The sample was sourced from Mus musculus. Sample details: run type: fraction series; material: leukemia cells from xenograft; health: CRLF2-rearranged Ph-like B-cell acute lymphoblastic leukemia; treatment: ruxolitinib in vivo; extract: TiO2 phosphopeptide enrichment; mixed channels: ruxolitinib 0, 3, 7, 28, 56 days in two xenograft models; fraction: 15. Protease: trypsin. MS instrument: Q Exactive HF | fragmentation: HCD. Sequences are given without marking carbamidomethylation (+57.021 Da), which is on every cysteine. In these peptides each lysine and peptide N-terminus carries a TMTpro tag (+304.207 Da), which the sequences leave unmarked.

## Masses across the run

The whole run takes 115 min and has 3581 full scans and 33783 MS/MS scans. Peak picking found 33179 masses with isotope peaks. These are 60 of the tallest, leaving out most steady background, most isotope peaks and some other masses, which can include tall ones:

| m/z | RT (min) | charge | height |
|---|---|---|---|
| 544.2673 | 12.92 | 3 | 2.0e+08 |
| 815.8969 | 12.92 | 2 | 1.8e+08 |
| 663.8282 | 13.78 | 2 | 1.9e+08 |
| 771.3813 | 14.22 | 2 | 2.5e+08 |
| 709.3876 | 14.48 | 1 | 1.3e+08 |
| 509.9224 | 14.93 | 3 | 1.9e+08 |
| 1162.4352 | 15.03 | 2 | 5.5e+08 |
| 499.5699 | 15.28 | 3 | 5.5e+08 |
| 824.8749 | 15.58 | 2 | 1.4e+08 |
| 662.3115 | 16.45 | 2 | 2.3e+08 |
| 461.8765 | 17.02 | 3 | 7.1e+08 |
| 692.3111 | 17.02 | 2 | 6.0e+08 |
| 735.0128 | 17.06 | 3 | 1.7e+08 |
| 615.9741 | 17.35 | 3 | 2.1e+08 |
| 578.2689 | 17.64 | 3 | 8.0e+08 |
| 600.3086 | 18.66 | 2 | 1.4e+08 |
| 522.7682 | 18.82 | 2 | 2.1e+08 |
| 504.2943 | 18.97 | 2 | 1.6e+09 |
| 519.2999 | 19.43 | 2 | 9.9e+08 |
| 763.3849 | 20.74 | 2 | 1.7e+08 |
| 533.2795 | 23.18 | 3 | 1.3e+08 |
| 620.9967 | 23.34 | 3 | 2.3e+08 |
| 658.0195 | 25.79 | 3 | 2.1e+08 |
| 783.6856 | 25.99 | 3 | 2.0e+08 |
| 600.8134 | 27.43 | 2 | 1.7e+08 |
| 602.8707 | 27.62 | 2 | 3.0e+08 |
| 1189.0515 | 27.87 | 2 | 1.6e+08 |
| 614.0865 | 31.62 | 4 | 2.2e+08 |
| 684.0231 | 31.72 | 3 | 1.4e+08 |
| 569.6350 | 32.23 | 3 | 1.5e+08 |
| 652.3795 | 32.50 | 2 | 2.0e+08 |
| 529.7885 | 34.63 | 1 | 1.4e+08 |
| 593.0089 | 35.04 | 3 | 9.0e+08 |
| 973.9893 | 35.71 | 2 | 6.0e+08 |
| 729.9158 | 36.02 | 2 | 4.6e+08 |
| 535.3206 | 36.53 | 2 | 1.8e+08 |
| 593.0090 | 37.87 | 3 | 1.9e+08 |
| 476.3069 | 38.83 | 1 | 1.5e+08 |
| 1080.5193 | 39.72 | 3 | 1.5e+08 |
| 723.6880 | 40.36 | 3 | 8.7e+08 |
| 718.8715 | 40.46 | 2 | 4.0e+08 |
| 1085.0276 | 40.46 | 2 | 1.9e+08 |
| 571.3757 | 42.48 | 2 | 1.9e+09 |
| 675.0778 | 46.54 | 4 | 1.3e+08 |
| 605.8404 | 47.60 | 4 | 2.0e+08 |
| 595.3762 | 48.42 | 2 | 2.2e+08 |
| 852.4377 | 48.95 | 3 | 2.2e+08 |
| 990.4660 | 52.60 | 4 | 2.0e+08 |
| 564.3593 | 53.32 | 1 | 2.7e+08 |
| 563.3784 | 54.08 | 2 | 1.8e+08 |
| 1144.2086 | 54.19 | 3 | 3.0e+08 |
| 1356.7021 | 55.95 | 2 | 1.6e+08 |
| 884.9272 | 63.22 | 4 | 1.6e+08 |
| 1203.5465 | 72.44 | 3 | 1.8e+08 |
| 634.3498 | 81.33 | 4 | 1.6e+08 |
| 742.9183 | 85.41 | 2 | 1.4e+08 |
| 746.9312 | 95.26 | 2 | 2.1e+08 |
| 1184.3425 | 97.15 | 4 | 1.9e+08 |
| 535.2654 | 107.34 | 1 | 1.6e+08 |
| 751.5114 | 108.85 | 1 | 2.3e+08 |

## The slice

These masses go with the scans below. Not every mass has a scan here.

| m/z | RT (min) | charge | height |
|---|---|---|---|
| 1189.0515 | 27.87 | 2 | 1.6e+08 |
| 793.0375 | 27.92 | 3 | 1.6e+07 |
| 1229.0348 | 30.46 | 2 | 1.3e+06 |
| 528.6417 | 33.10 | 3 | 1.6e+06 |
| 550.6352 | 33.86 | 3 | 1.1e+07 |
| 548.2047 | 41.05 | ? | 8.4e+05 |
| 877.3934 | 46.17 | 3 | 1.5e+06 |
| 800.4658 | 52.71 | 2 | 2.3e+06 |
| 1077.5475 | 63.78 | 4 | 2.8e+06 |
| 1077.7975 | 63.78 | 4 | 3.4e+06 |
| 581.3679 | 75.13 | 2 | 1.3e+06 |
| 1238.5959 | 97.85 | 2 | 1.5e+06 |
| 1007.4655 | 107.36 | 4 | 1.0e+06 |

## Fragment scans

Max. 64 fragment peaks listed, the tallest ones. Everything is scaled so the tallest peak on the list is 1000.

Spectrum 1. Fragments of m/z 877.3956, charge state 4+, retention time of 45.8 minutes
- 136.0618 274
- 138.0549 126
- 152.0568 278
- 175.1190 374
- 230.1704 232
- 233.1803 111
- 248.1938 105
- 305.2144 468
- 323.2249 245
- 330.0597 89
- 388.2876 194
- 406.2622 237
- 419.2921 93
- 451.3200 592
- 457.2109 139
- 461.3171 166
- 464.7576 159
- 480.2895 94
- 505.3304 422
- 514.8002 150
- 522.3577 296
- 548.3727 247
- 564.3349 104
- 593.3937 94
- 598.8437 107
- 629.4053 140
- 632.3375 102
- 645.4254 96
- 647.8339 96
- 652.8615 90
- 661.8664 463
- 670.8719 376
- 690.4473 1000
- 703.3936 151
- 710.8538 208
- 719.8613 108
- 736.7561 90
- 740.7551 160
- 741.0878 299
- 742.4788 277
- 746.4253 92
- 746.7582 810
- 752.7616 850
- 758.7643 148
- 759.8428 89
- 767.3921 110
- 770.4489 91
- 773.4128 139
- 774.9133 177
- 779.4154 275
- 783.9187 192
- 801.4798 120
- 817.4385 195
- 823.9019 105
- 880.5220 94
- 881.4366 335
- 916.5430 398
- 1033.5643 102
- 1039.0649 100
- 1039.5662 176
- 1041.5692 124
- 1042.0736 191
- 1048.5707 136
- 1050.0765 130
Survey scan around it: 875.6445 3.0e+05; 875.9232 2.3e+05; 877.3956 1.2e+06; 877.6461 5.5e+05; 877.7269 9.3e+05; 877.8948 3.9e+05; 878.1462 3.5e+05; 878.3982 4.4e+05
Peak identities: y1 +R = 175.12, y7++ = 464.76, b1 +T = 406.26, b2 +V = 505.33, b4 +M[Oxidation]D = 767.39, b6 +GG = 881.44, y12-H2O++ = 719.86, b4-CH4SO = 703.39, b6-CH4SO = 817.44, cleaved tag = 305.21
Shortlist:
#1 TVM[Oxidation]DGGLES[Phospho]DGPNM[Oxidation]TENGLEDESRPQRR: doubtful, 35%
#2 TVM[Oxidation]DGGLESDGPNM[Oxidation]T[Phospho]ENGLEDESRPQRR: doubtful, 10%
#3 TVM[Oxidation]DGGLESDGPNM[Oxidation]TENGLEDES[Phospho]RPQRR: doubtful, 10%
The site of the modification is ambiguous.

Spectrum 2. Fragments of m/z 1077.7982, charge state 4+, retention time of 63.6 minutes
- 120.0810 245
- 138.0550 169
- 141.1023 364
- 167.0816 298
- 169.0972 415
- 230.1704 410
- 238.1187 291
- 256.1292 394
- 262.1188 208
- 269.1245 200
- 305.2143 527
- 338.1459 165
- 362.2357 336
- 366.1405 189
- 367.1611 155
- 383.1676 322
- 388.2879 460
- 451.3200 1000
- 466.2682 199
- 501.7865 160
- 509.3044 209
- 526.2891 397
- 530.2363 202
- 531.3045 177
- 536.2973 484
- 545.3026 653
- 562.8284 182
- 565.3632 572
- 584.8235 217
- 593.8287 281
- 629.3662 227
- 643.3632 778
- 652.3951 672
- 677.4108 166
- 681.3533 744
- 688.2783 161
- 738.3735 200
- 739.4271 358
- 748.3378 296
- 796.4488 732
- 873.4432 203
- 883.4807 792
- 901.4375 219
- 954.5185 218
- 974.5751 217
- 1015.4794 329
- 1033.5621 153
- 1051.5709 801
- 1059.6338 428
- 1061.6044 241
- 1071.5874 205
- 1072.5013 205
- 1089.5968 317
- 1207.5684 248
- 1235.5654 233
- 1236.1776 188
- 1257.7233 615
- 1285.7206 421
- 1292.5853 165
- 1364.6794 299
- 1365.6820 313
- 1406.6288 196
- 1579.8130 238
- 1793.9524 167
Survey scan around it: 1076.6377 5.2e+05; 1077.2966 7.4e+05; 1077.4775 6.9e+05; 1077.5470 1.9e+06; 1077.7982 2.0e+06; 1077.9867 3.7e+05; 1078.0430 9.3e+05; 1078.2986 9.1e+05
Peak identities: y1 +K = 451.32, y2 +N = 565.36, y3 +S = 652.40, y4 +S = 739.43, y5 +G = 796.45, y6 +S = 883.48, y7 +A = 954.52, y8 +P = 1051.57, y8++ = 526.29, b7++ = 466.27, b8++ +A = 501.79, b9 +S = 1089.60, b9++ = 545.30, b10++ +P = 593.83, b11 +V = 1285.72, b11++ = 643.36, y8-H2O = 1033.56, b9-H2O = 1071.59, b9-H2O++ = 536.30, b10-H2O++ = 584.82, b17-H3PO4 = 1793.95, a9 = 1061.60, a11 = 1257.72, AP-CO internal = 141.10, AP internal = 169.10, PSA-H2O internal = 238.12, PSA internal = 256.13, cleaved tag = 305.21
Shortlist:
#1 RASAGPSASPVPSAPSS[Phospho]PRPAAALPASESTDPASGSSNK isolated at M+2: tentative, 55%
#2 RASAGPSASPVPSAPS[Phospho]SPRPAAALPASESTDPASGSSNK isolated at M+2: doubtful, 10%
#3 RASAGPSASPVPSAPSSPRPAAALPAS[Phospho]ESTDPASGSSNK isolated at M+2: doubtful, 5%
#4 RASAGPSASPVPSAPSSPRPAAALPASES[Phospho]TDPASGSSNK isolated at M+2: doubtful, 5%
The site of the modification is ambiguous.

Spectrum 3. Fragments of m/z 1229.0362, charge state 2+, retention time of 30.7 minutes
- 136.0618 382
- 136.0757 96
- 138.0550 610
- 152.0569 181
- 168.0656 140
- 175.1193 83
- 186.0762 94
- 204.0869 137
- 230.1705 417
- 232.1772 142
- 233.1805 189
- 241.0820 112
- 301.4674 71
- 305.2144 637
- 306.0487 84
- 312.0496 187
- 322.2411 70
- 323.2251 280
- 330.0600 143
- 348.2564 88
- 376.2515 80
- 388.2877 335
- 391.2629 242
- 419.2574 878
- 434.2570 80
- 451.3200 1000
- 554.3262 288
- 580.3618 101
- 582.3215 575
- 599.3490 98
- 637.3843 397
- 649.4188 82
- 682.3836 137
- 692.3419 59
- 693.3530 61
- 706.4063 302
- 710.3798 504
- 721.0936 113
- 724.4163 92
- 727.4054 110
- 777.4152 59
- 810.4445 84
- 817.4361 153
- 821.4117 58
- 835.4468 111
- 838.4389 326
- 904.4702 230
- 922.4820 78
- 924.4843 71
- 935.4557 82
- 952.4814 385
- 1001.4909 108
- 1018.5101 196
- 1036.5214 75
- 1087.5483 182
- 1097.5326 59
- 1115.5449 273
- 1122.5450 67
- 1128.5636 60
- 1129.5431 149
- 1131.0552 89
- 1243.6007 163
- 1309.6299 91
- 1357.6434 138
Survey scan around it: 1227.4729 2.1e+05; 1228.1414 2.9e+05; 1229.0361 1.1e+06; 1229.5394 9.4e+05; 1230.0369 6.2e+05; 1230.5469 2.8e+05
Peak identities: y1 +K = 451.32, y2 +E = 580.36, y3 +G = 637.38, b1 +N = 419.26, b2 +Y = 582.32, b3 +Q = 710.38, b4 +Q = 838.44, b5 +N = 952.48, b6 +Y = 1115.54, b7 +Q = 1243.60, b8 +N = 1357.64, y4-H3PO4 = 706.41, y5-H3PO4 = 835.45, b3-NH3 = 693.35, b4-NH3 = 821.41, b5-NH3 = 935.46, b6-H2O = 1097.53, a1 = 391.26, a2 = 554.33, a3 = 682.38, a4 = 810.44, a5 = 924.48, a6 = 1087.55, imm. Y = 136.08, cleaved tag = 305.21
Shortlist:
#1 NYQQNYQNS[Phospho]ES[Phospho]GEK: confident, 98%

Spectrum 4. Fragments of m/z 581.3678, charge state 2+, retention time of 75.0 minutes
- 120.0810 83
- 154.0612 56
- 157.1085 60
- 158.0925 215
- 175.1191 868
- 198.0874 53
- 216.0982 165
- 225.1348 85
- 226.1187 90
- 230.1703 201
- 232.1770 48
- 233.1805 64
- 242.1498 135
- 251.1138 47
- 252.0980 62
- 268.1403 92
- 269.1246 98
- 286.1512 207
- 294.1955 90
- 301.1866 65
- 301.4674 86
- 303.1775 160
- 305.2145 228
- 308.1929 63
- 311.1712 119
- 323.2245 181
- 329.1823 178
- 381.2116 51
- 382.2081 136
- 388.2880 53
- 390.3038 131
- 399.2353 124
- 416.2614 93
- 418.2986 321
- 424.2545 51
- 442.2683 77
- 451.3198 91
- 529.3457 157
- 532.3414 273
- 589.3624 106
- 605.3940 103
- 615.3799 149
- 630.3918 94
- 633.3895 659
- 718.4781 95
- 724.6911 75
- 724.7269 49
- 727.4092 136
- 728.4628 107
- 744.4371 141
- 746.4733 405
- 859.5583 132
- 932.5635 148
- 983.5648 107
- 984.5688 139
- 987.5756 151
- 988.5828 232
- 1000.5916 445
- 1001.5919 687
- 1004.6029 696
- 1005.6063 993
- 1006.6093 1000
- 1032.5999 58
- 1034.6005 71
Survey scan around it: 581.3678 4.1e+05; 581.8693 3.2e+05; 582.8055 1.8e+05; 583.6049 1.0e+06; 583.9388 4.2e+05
Peak identities: y1 +R = 175.12, y2 +Q = 303.18, y3 +L = 416.26, y4 +L = 529.35, y5 +T = 630.39, y6 +N = 744.44, b1 +L = 418.30, b2 +N = 532.34, b3 +T = 633.39, b4 +L = 746.47, b5 +L = 859.56, y1-H2O = 157.11, y1-NH3 = 158.09, y2-NH3 = 286.15, y3-NH3 = 399.24, y6-NH3 = 727.41, b3-H2O = 615.38, b4-H2O = 728.46, a1 = 390.30, a3 = 605.39, a4 = 718.48, NTL-H2O internal = 311.17, NTL internal = 329.18, NTLL internal = 442.27, cleaved tag = 305.21
Shortlist:
#1 LNTLLQR: confident, 99%

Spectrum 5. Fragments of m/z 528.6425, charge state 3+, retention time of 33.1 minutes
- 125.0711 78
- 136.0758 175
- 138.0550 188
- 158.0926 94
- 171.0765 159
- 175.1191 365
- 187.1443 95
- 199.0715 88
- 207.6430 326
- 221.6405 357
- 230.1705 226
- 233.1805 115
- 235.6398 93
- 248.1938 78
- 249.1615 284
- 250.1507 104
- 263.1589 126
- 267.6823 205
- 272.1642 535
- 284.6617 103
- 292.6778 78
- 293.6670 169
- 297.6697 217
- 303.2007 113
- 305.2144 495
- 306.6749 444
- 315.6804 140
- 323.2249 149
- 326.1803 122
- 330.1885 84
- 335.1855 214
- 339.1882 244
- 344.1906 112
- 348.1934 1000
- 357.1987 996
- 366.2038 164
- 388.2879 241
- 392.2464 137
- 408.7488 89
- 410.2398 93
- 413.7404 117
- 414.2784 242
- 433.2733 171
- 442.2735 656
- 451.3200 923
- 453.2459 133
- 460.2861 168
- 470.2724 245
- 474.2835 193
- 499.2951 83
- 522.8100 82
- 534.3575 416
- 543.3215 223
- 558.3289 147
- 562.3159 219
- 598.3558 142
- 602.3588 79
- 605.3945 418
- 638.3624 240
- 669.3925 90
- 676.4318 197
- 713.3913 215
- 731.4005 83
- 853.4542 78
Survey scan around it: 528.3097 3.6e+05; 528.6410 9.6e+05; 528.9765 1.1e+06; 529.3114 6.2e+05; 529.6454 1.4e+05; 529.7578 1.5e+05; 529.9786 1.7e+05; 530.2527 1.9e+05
Peak identities: y1 +K = 451.32, y2 +M[Oxidation] = 598.36, y3 +A = 669.39, b1 +H = 442.27, b1++ = 221.64, b2 +T = 543.32, b2++ = 272.16, b3++ +S = 315.68, b4 +T = 731.40, b4++ = 366.20, y2-CH4SO = 534.36, y3-CH4SO = 605.39, y4-CH4SO = 676.43, b2-H2O++ = 263.16, b3-H2O++ = 306.67, b4-H2O = 713.39, b4-H2O++ = 357.20, b5-H2O++ = 413.74, a1 = 414.28, a3 = 602.36, cleaved tag = 305.21
Shortlist:
#1 HTSTLAAM[Oxidation]K: confident, 99%

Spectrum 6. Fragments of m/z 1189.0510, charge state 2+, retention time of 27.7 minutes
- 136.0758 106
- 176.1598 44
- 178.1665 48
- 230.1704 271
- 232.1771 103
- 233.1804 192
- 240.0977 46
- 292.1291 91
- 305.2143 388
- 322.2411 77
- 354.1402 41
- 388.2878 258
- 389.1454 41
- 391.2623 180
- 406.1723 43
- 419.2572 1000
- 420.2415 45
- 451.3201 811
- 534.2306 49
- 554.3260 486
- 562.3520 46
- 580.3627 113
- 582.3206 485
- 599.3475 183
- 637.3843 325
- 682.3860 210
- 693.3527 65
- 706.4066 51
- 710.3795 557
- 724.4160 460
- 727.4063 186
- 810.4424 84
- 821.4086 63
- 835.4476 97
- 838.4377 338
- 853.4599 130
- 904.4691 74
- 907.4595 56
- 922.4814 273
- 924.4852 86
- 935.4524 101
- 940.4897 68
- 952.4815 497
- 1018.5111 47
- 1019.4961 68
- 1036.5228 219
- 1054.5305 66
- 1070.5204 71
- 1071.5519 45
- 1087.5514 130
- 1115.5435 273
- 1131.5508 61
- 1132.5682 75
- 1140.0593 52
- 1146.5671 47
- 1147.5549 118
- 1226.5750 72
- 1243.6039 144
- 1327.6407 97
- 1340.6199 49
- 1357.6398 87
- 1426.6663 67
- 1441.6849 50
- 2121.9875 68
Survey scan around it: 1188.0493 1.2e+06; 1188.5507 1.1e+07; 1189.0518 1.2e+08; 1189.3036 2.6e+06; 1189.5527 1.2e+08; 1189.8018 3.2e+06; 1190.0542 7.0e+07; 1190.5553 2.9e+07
Compared with scan 3, this peptide measures about 79.97 Da lighter. Recurring here: scan 3's b4, b5, b6, b7, b8, y1, y2 and y3.
Peak identities: y1 +K = 451.32, y2 +E = 580.36, y3 +G = 637.38, y4 +S = 724.42, y5 +E = 853.46, b1 +N = 419.26, b2 +Y = 582.32, b3 +Q = 710.38, b4 +Q = 838.44, b5 +N = 952.48, b6 +Y = 1115.54, b7 +Q = 1243.60, b8 +N = 1357.64, y2-H2O = 562.35, y4-H2O = 706.41, y5-H2O = 835.45, y6-H3PO4 = 922.48, y7-H3PO4 = 1036.52, y9-H3PO4 = 1327.64, y10-H3PO4 = 1441.68, b3-NH3 = 693.35, b4-NH3 = 821.41, b5-NH3 = 935.45, b7-NH3 = 1226.58, b8-NH3 = 1340.62, b9-H3PO4 = 1426.67, a1 = 391.26, a2 = 554.33, a3 = 682.39, a4 = 810.44, a5 = 924.49, a6 = 1087.55, precursor-H3PO4++ = 1140.06, YQ internal = 292.13, QNY internal = 406.17, YQQN internal = 534.23, imm. Y = 136.08, cleaved tag = 305.21
Shortlist:
#1 NYQQNYQNS[Phospho]ESGEK: confident, 99%

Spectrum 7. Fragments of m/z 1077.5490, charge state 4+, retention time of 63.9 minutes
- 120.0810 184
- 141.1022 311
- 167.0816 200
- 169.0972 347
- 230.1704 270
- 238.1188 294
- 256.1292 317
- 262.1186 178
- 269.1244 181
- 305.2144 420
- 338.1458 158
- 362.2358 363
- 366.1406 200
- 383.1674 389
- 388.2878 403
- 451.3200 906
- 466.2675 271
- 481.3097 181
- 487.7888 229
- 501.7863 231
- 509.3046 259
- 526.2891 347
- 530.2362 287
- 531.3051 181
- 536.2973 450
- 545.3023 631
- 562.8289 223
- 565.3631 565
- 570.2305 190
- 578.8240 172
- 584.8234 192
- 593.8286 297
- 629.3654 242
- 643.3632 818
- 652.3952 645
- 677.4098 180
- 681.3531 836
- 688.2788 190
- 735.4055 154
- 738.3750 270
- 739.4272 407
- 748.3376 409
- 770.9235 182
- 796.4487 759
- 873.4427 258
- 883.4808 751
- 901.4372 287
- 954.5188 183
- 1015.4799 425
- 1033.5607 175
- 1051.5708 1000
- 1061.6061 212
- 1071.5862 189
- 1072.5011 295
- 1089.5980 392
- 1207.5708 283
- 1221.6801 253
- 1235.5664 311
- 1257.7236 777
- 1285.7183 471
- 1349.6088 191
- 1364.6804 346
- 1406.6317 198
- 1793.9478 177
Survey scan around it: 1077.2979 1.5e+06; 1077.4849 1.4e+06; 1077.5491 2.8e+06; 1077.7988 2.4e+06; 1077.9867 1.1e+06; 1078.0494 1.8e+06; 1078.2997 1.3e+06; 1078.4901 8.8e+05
Peak identities: y1 +K = 451.32, y2 +N = 565.36, y3 +S = 652.40, y4 +S = 739.43, y5 +G = 796.45, y6 +S = 883.48, y7 +A = 954.52, y8 +P = 1051.57, y8++ = 526.29, b7++ = 466.27, b8++ +A = 501.79, b9 +S = 1089.60, b9++ = 545.30, b10++ +P = 593.83, b11 +V = 1285.72, b11++ = 643.36, b13++ +PS = 735.41, b14++ +A = 770.92, y8-H2O = 1033.56, b9-H2O = 1071.59, b9-H2O++ = 536.30, b10-H2O++ = 584.82, b17-H3PO4 = 1793.95, a9 = 1061.61, a11 = 1257.72, AP-CO internal = 141.10, AP internal = 169.10, PSA-H2O internal = 238.12, PSA internal = 256.13, cleaved tag = 305.21
Shortlist:
#1 RASAGPSASPVPSAPSS[Phospho]PRPAAALPASESTDPASGSSNK isolated at M+1: tentative, 60%
#2 RASAGPSASPVPSAPS[Phospho]SPRPAAALPASESTDPASGSSNK isolated at M+1: doubtful, 10%
#3 RASAGPSASPVPSAPSSPRPAAALPAS[Phospho]ESTDPASGSSNK isolated at M+1: doubtful, 5%
#4 RASAGPSASPVPSAPSSPRPAAALPASES[Phospho]TDPASGSSNK isolated at M+1: doubtful, 5%
The site of the modification is ambiguous.

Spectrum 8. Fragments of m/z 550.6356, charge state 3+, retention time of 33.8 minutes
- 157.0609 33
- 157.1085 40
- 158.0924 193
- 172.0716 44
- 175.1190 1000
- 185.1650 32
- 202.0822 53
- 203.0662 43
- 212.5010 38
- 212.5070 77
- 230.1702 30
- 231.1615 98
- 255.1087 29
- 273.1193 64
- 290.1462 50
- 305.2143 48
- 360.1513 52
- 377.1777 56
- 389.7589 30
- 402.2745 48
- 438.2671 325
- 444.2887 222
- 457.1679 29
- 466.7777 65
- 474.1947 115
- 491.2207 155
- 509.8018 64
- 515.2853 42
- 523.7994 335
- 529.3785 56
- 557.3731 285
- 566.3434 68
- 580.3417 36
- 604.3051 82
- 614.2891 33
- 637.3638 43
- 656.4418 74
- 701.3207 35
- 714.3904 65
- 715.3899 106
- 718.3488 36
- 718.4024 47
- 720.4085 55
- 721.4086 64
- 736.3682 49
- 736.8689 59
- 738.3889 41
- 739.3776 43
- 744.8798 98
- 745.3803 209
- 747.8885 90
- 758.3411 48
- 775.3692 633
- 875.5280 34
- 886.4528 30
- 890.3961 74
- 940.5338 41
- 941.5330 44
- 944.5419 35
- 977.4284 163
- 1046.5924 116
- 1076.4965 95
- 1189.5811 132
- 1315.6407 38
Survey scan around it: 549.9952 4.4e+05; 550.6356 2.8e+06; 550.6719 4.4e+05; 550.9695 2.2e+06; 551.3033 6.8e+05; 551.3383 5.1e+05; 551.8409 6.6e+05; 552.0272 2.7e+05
Peak identities: y1 +R = 175.12, y2 +D = 290.15, y3 +S = 377.18, y4 +N = 491.22, y5 +I = 604.31, y6 +N = 718.35, y7 +G = 775.37, y8 +D = 890.40, y9 +S = 977.43, y10 +V = 1076.50, y11 +L = 1189.58, b1++ +R = 231.16, b5 = 875.53, b5++ = 438.27, b6++ +G = 466.78, b7 +N = 1046.59, b7++ = 523.80, b8++ +I = 580.34, b9++ +N = 637.36, b11++ +SD = 738.39, y1-H2O = 157.11, y1-NH3 = 158.09, y2-NH3 = 273.12, y3-NH3 = 360.15, y4-NH3 = 474.19, y6-NH3 = 701.32, y7-NH3 = 758.34, b2-NH3 = 557.37, b3-NH3 = 656.44, b7-NH3++ = 515.29, GN internal = 172.07, NS internal = 202.08, SD internal = 203.07, cleaved tag = 305.21
Shortlist:
#1 RLVSDGNINSDR: confident, 99%

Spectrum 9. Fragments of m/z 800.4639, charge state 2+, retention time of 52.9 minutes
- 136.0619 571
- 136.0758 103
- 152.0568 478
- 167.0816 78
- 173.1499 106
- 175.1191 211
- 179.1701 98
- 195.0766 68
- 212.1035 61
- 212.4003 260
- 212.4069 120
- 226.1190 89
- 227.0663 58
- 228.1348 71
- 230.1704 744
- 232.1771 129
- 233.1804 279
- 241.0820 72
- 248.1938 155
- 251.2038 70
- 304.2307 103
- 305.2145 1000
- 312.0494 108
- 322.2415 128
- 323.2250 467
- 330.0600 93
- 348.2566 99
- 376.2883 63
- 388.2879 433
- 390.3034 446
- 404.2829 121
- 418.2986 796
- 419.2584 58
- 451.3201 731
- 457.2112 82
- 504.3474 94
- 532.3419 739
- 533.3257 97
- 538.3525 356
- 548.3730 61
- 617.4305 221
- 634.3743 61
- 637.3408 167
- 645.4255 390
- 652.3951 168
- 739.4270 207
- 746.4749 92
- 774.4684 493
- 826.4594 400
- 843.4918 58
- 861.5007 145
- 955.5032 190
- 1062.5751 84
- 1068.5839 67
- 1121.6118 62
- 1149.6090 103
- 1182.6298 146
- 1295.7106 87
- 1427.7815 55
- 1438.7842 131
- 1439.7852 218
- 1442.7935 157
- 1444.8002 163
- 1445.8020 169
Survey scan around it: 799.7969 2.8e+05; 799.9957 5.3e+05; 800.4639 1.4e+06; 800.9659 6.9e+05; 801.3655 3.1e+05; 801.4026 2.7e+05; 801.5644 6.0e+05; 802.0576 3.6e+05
Peak identities: y1 +K = 451.32, y2 +S = 538.35, y3 +N = 652.40, y4 +S = 739.43, y5 +S = 826.46, y6 +E = 955.50, y7 +L = 1068.58, y8 +N = 1182.63, b1 +L = 418.30, b2 +N = 532.34, b3 +L = 645.43, b4 +E = 774.47, b5 +S = 861.50, b7 +SN = 1062.58, b8 +S = 1149.61, b5-H2O = 843.49, a1 = 390.30, a2 = 504.35, a3 = 617.43, a4 = 746.47, a8 = 1121.61, NL internal = 228.13, cleaved tag = 305.21
Shortlist:
#1 LNLESSNSK: confident, 99%

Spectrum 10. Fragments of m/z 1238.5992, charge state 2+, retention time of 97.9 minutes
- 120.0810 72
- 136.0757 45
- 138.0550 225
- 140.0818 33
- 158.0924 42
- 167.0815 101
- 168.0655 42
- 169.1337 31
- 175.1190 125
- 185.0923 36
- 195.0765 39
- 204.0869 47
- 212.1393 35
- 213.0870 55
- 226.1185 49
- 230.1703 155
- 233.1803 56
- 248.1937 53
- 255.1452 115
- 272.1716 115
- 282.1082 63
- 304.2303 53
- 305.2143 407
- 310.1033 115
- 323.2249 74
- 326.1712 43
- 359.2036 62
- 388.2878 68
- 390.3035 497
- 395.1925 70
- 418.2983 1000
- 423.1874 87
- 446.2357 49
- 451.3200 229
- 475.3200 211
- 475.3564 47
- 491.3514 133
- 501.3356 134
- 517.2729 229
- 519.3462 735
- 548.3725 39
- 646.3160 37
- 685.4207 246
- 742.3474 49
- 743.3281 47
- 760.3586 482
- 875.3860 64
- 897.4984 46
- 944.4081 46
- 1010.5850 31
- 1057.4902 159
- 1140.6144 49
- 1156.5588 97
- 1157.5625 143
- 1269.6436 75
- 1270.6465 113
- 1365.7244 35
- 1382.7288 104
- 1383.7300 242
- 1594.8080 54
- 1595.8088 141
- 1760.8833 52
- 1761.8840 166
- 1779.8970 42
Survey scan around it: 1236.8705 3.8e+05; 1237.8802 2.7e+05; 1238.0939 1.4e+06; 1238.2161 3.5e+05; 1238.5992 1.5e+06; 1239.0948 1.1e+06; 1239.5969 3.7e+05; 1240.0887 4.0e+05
Peak identities: y1 +R = 175.12, y2 +P = 272.17, y3 +S = 359.20, y4 +S = 446.24, y5 +A = 517.27, y6 +E = 646.32, y7 +N = 760.36, y8 +D = 875.39, b1 +L = 418.30, b2 +T = 519.35, y1-NH3 = 158.09, y2-NH3 = 255.15, y7-H2O = 742.35, y7-NH3 = 743.33, y9-H3PO4 = 944.41, y10-H3PO4 = 1057.49, y11-H3PO4 = 1156.56, y12-H3PO4 = 1269.64, y13-H3PO4 = 1382.73, y15-H3PO4 = 1594.81, b2-H2O = 501.34, b4-H3PO4 = 685.42, b6-H3PO4 = 897.50, b7-H3PO4 = 1010.59, a1 = 390.30, a2 = 491.35, SP-H2O internal = 167.08, SP internal = 185.09, PD internal = 213.09, PDI internal = 326.17, cleaved tag = 305.21, y11-H3PO4 M+1 = 1157.56, y12-H3PO4 M+1 = 1270.65, y13-H3PO4 M+1 = 1383.73, y15-H3PO4 M+1 = 1595.81
Shortlist:
#1 LTPS[Phospho]PDIIVLS[Phospho]DNEASSPR isolated at M+1: confident, 98%

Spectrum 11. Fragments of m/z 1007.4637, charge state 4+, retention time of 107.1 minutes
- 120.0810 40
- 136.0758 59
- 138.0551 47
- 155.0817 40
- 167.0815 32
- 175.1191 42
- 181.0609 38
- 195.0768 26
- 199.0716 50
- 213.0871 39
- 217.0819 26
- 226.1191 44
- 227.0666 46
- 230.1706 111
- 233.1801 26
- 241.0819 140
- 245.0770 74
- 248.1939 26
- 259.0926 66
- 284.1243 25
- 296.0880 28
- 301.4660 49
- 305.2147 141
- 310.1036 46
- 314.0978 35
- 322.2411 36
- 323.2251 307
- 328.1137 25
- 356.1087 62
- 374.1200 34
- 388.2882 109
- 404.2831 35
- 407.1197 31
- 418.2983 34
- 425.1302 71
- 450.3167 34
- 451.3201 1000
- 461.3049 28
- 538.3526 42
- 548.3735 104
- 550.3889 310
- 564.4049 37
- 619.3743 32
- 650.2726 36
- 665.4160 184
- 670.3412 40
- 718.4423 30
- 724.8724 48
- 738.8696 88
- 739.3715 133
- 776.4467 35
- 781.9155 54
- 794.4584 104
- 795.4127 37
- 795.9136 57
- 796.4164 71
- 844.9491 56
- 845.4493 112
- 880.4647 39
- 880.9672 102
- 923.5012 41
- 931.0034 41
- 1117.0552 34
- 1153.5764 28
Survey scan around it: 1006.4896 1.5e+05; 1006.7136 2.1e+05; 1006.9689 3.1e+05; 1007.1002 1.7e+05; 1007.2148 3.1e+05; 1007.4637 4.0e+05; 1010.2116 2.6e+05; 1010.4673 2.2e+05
Peak identities: nothing assigned
Shortlist: unknown

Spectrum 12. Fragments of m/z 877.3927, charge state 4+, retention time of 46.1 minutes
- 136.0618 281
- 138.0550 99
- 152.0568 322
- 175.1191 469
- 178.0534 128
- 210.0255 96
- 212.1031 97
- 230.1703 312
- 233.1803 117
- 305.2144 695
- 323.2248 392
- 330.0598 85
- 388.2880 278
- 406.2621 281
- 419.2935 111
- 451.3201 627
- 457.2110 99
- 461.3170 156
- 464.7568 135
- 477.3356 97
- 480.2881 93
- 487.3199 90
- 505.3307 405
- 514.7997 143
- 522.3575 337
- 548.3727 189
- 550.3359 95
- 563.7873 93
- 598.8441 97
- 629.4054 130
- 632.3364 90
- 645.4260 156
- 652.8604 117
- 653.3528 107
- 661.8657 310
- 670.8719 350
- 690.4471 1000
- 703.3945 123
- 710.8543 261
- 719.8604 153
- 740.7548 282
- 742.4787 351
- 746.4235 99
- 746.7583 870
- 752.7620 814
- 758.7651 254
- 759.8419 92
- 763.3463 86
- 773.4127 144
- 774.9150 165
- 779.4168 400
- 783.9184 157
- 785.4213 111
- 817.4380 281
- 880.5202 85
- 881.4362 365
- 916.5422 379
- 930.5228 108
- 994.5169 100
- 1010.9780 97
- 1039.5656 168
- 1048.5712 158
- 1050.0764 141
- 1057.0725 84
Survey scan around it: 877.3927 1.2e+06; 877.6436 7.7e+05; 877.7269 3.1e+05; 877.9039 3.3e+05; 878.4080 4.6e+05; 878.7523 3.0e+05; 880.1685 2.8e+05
Peak identities: y1 +R = 175.12, y7++ = 464.76, b1 +T = 406.26, b2 +V = 505.33, b6 = 881.44, b7 +L = 994.52, y12-H2O++ = 719.86, b2-H2O = 487.32, b4-CH4SO = 703.39, b6-CH4SO = 817.44, b7-CH4SO = 930.52, a2 = 477.34, cleaved tag = 305.21
Shortlist:
#1 TVM[Oxidation]DGGLES[Phospho]DGPNM[Oxidation]TENGLEDESRPQRR: doubtful, 35%
#2 TVM[Oxidation]DGGLESDGPNM[Oxidation]TENGLEDES[Phospho]RPQRR: doubtful, 15%
#3 TVM[Oxidation]DGGLESDGPNM[Oxidation]T[Phospho]ENGLEDESRPQRR: doubtful, 10%
The site of the modification is ambiguous.

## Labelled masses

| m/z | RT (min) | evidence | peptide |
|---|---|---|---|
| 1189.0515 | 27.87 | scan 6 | NYQQNYQNS[Phospho]ESGEK |
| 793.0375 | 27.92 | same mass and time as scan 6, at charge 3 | NYQQNYQNS[Phospho]ESGEK |
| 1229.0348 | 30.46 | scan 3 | NYQQNYQNS[Phospho]ES[Phospho]GEK |
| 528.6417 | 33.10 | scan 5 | HTSTLAAM[Oxidation]K |
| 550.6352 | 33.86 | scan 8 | RLVSDGNINSDR |
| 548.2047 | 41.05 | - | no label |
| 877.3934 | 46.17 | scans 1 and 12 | TVM[Oxidation]DGGLES[Phospho]DGPNM[Oxidation]TENGLEDESRPQRR (only a guess) |
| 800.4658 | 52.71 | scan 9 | LNLESSNSK |
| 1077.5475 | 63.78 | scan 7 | RASAGPSASPVPSAPSS[Phospho]PRPAAALPASESTDPASGSSNK isolated at M+1 (site uncertain) |
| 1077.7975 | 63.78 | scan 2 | RASAGPSASPVPSAPSS[Phospho]PRPAAALPASESTDPASGSSNK isolated at M+2 (uncertain) |
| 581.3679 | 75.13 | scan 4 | LNTLLQR |
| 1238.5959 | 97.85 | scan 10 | LTPS[Phospho]PDIIVLS[Phospho]DNEASSPR isolated at M+1 |
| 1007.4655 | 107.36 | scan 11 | no label |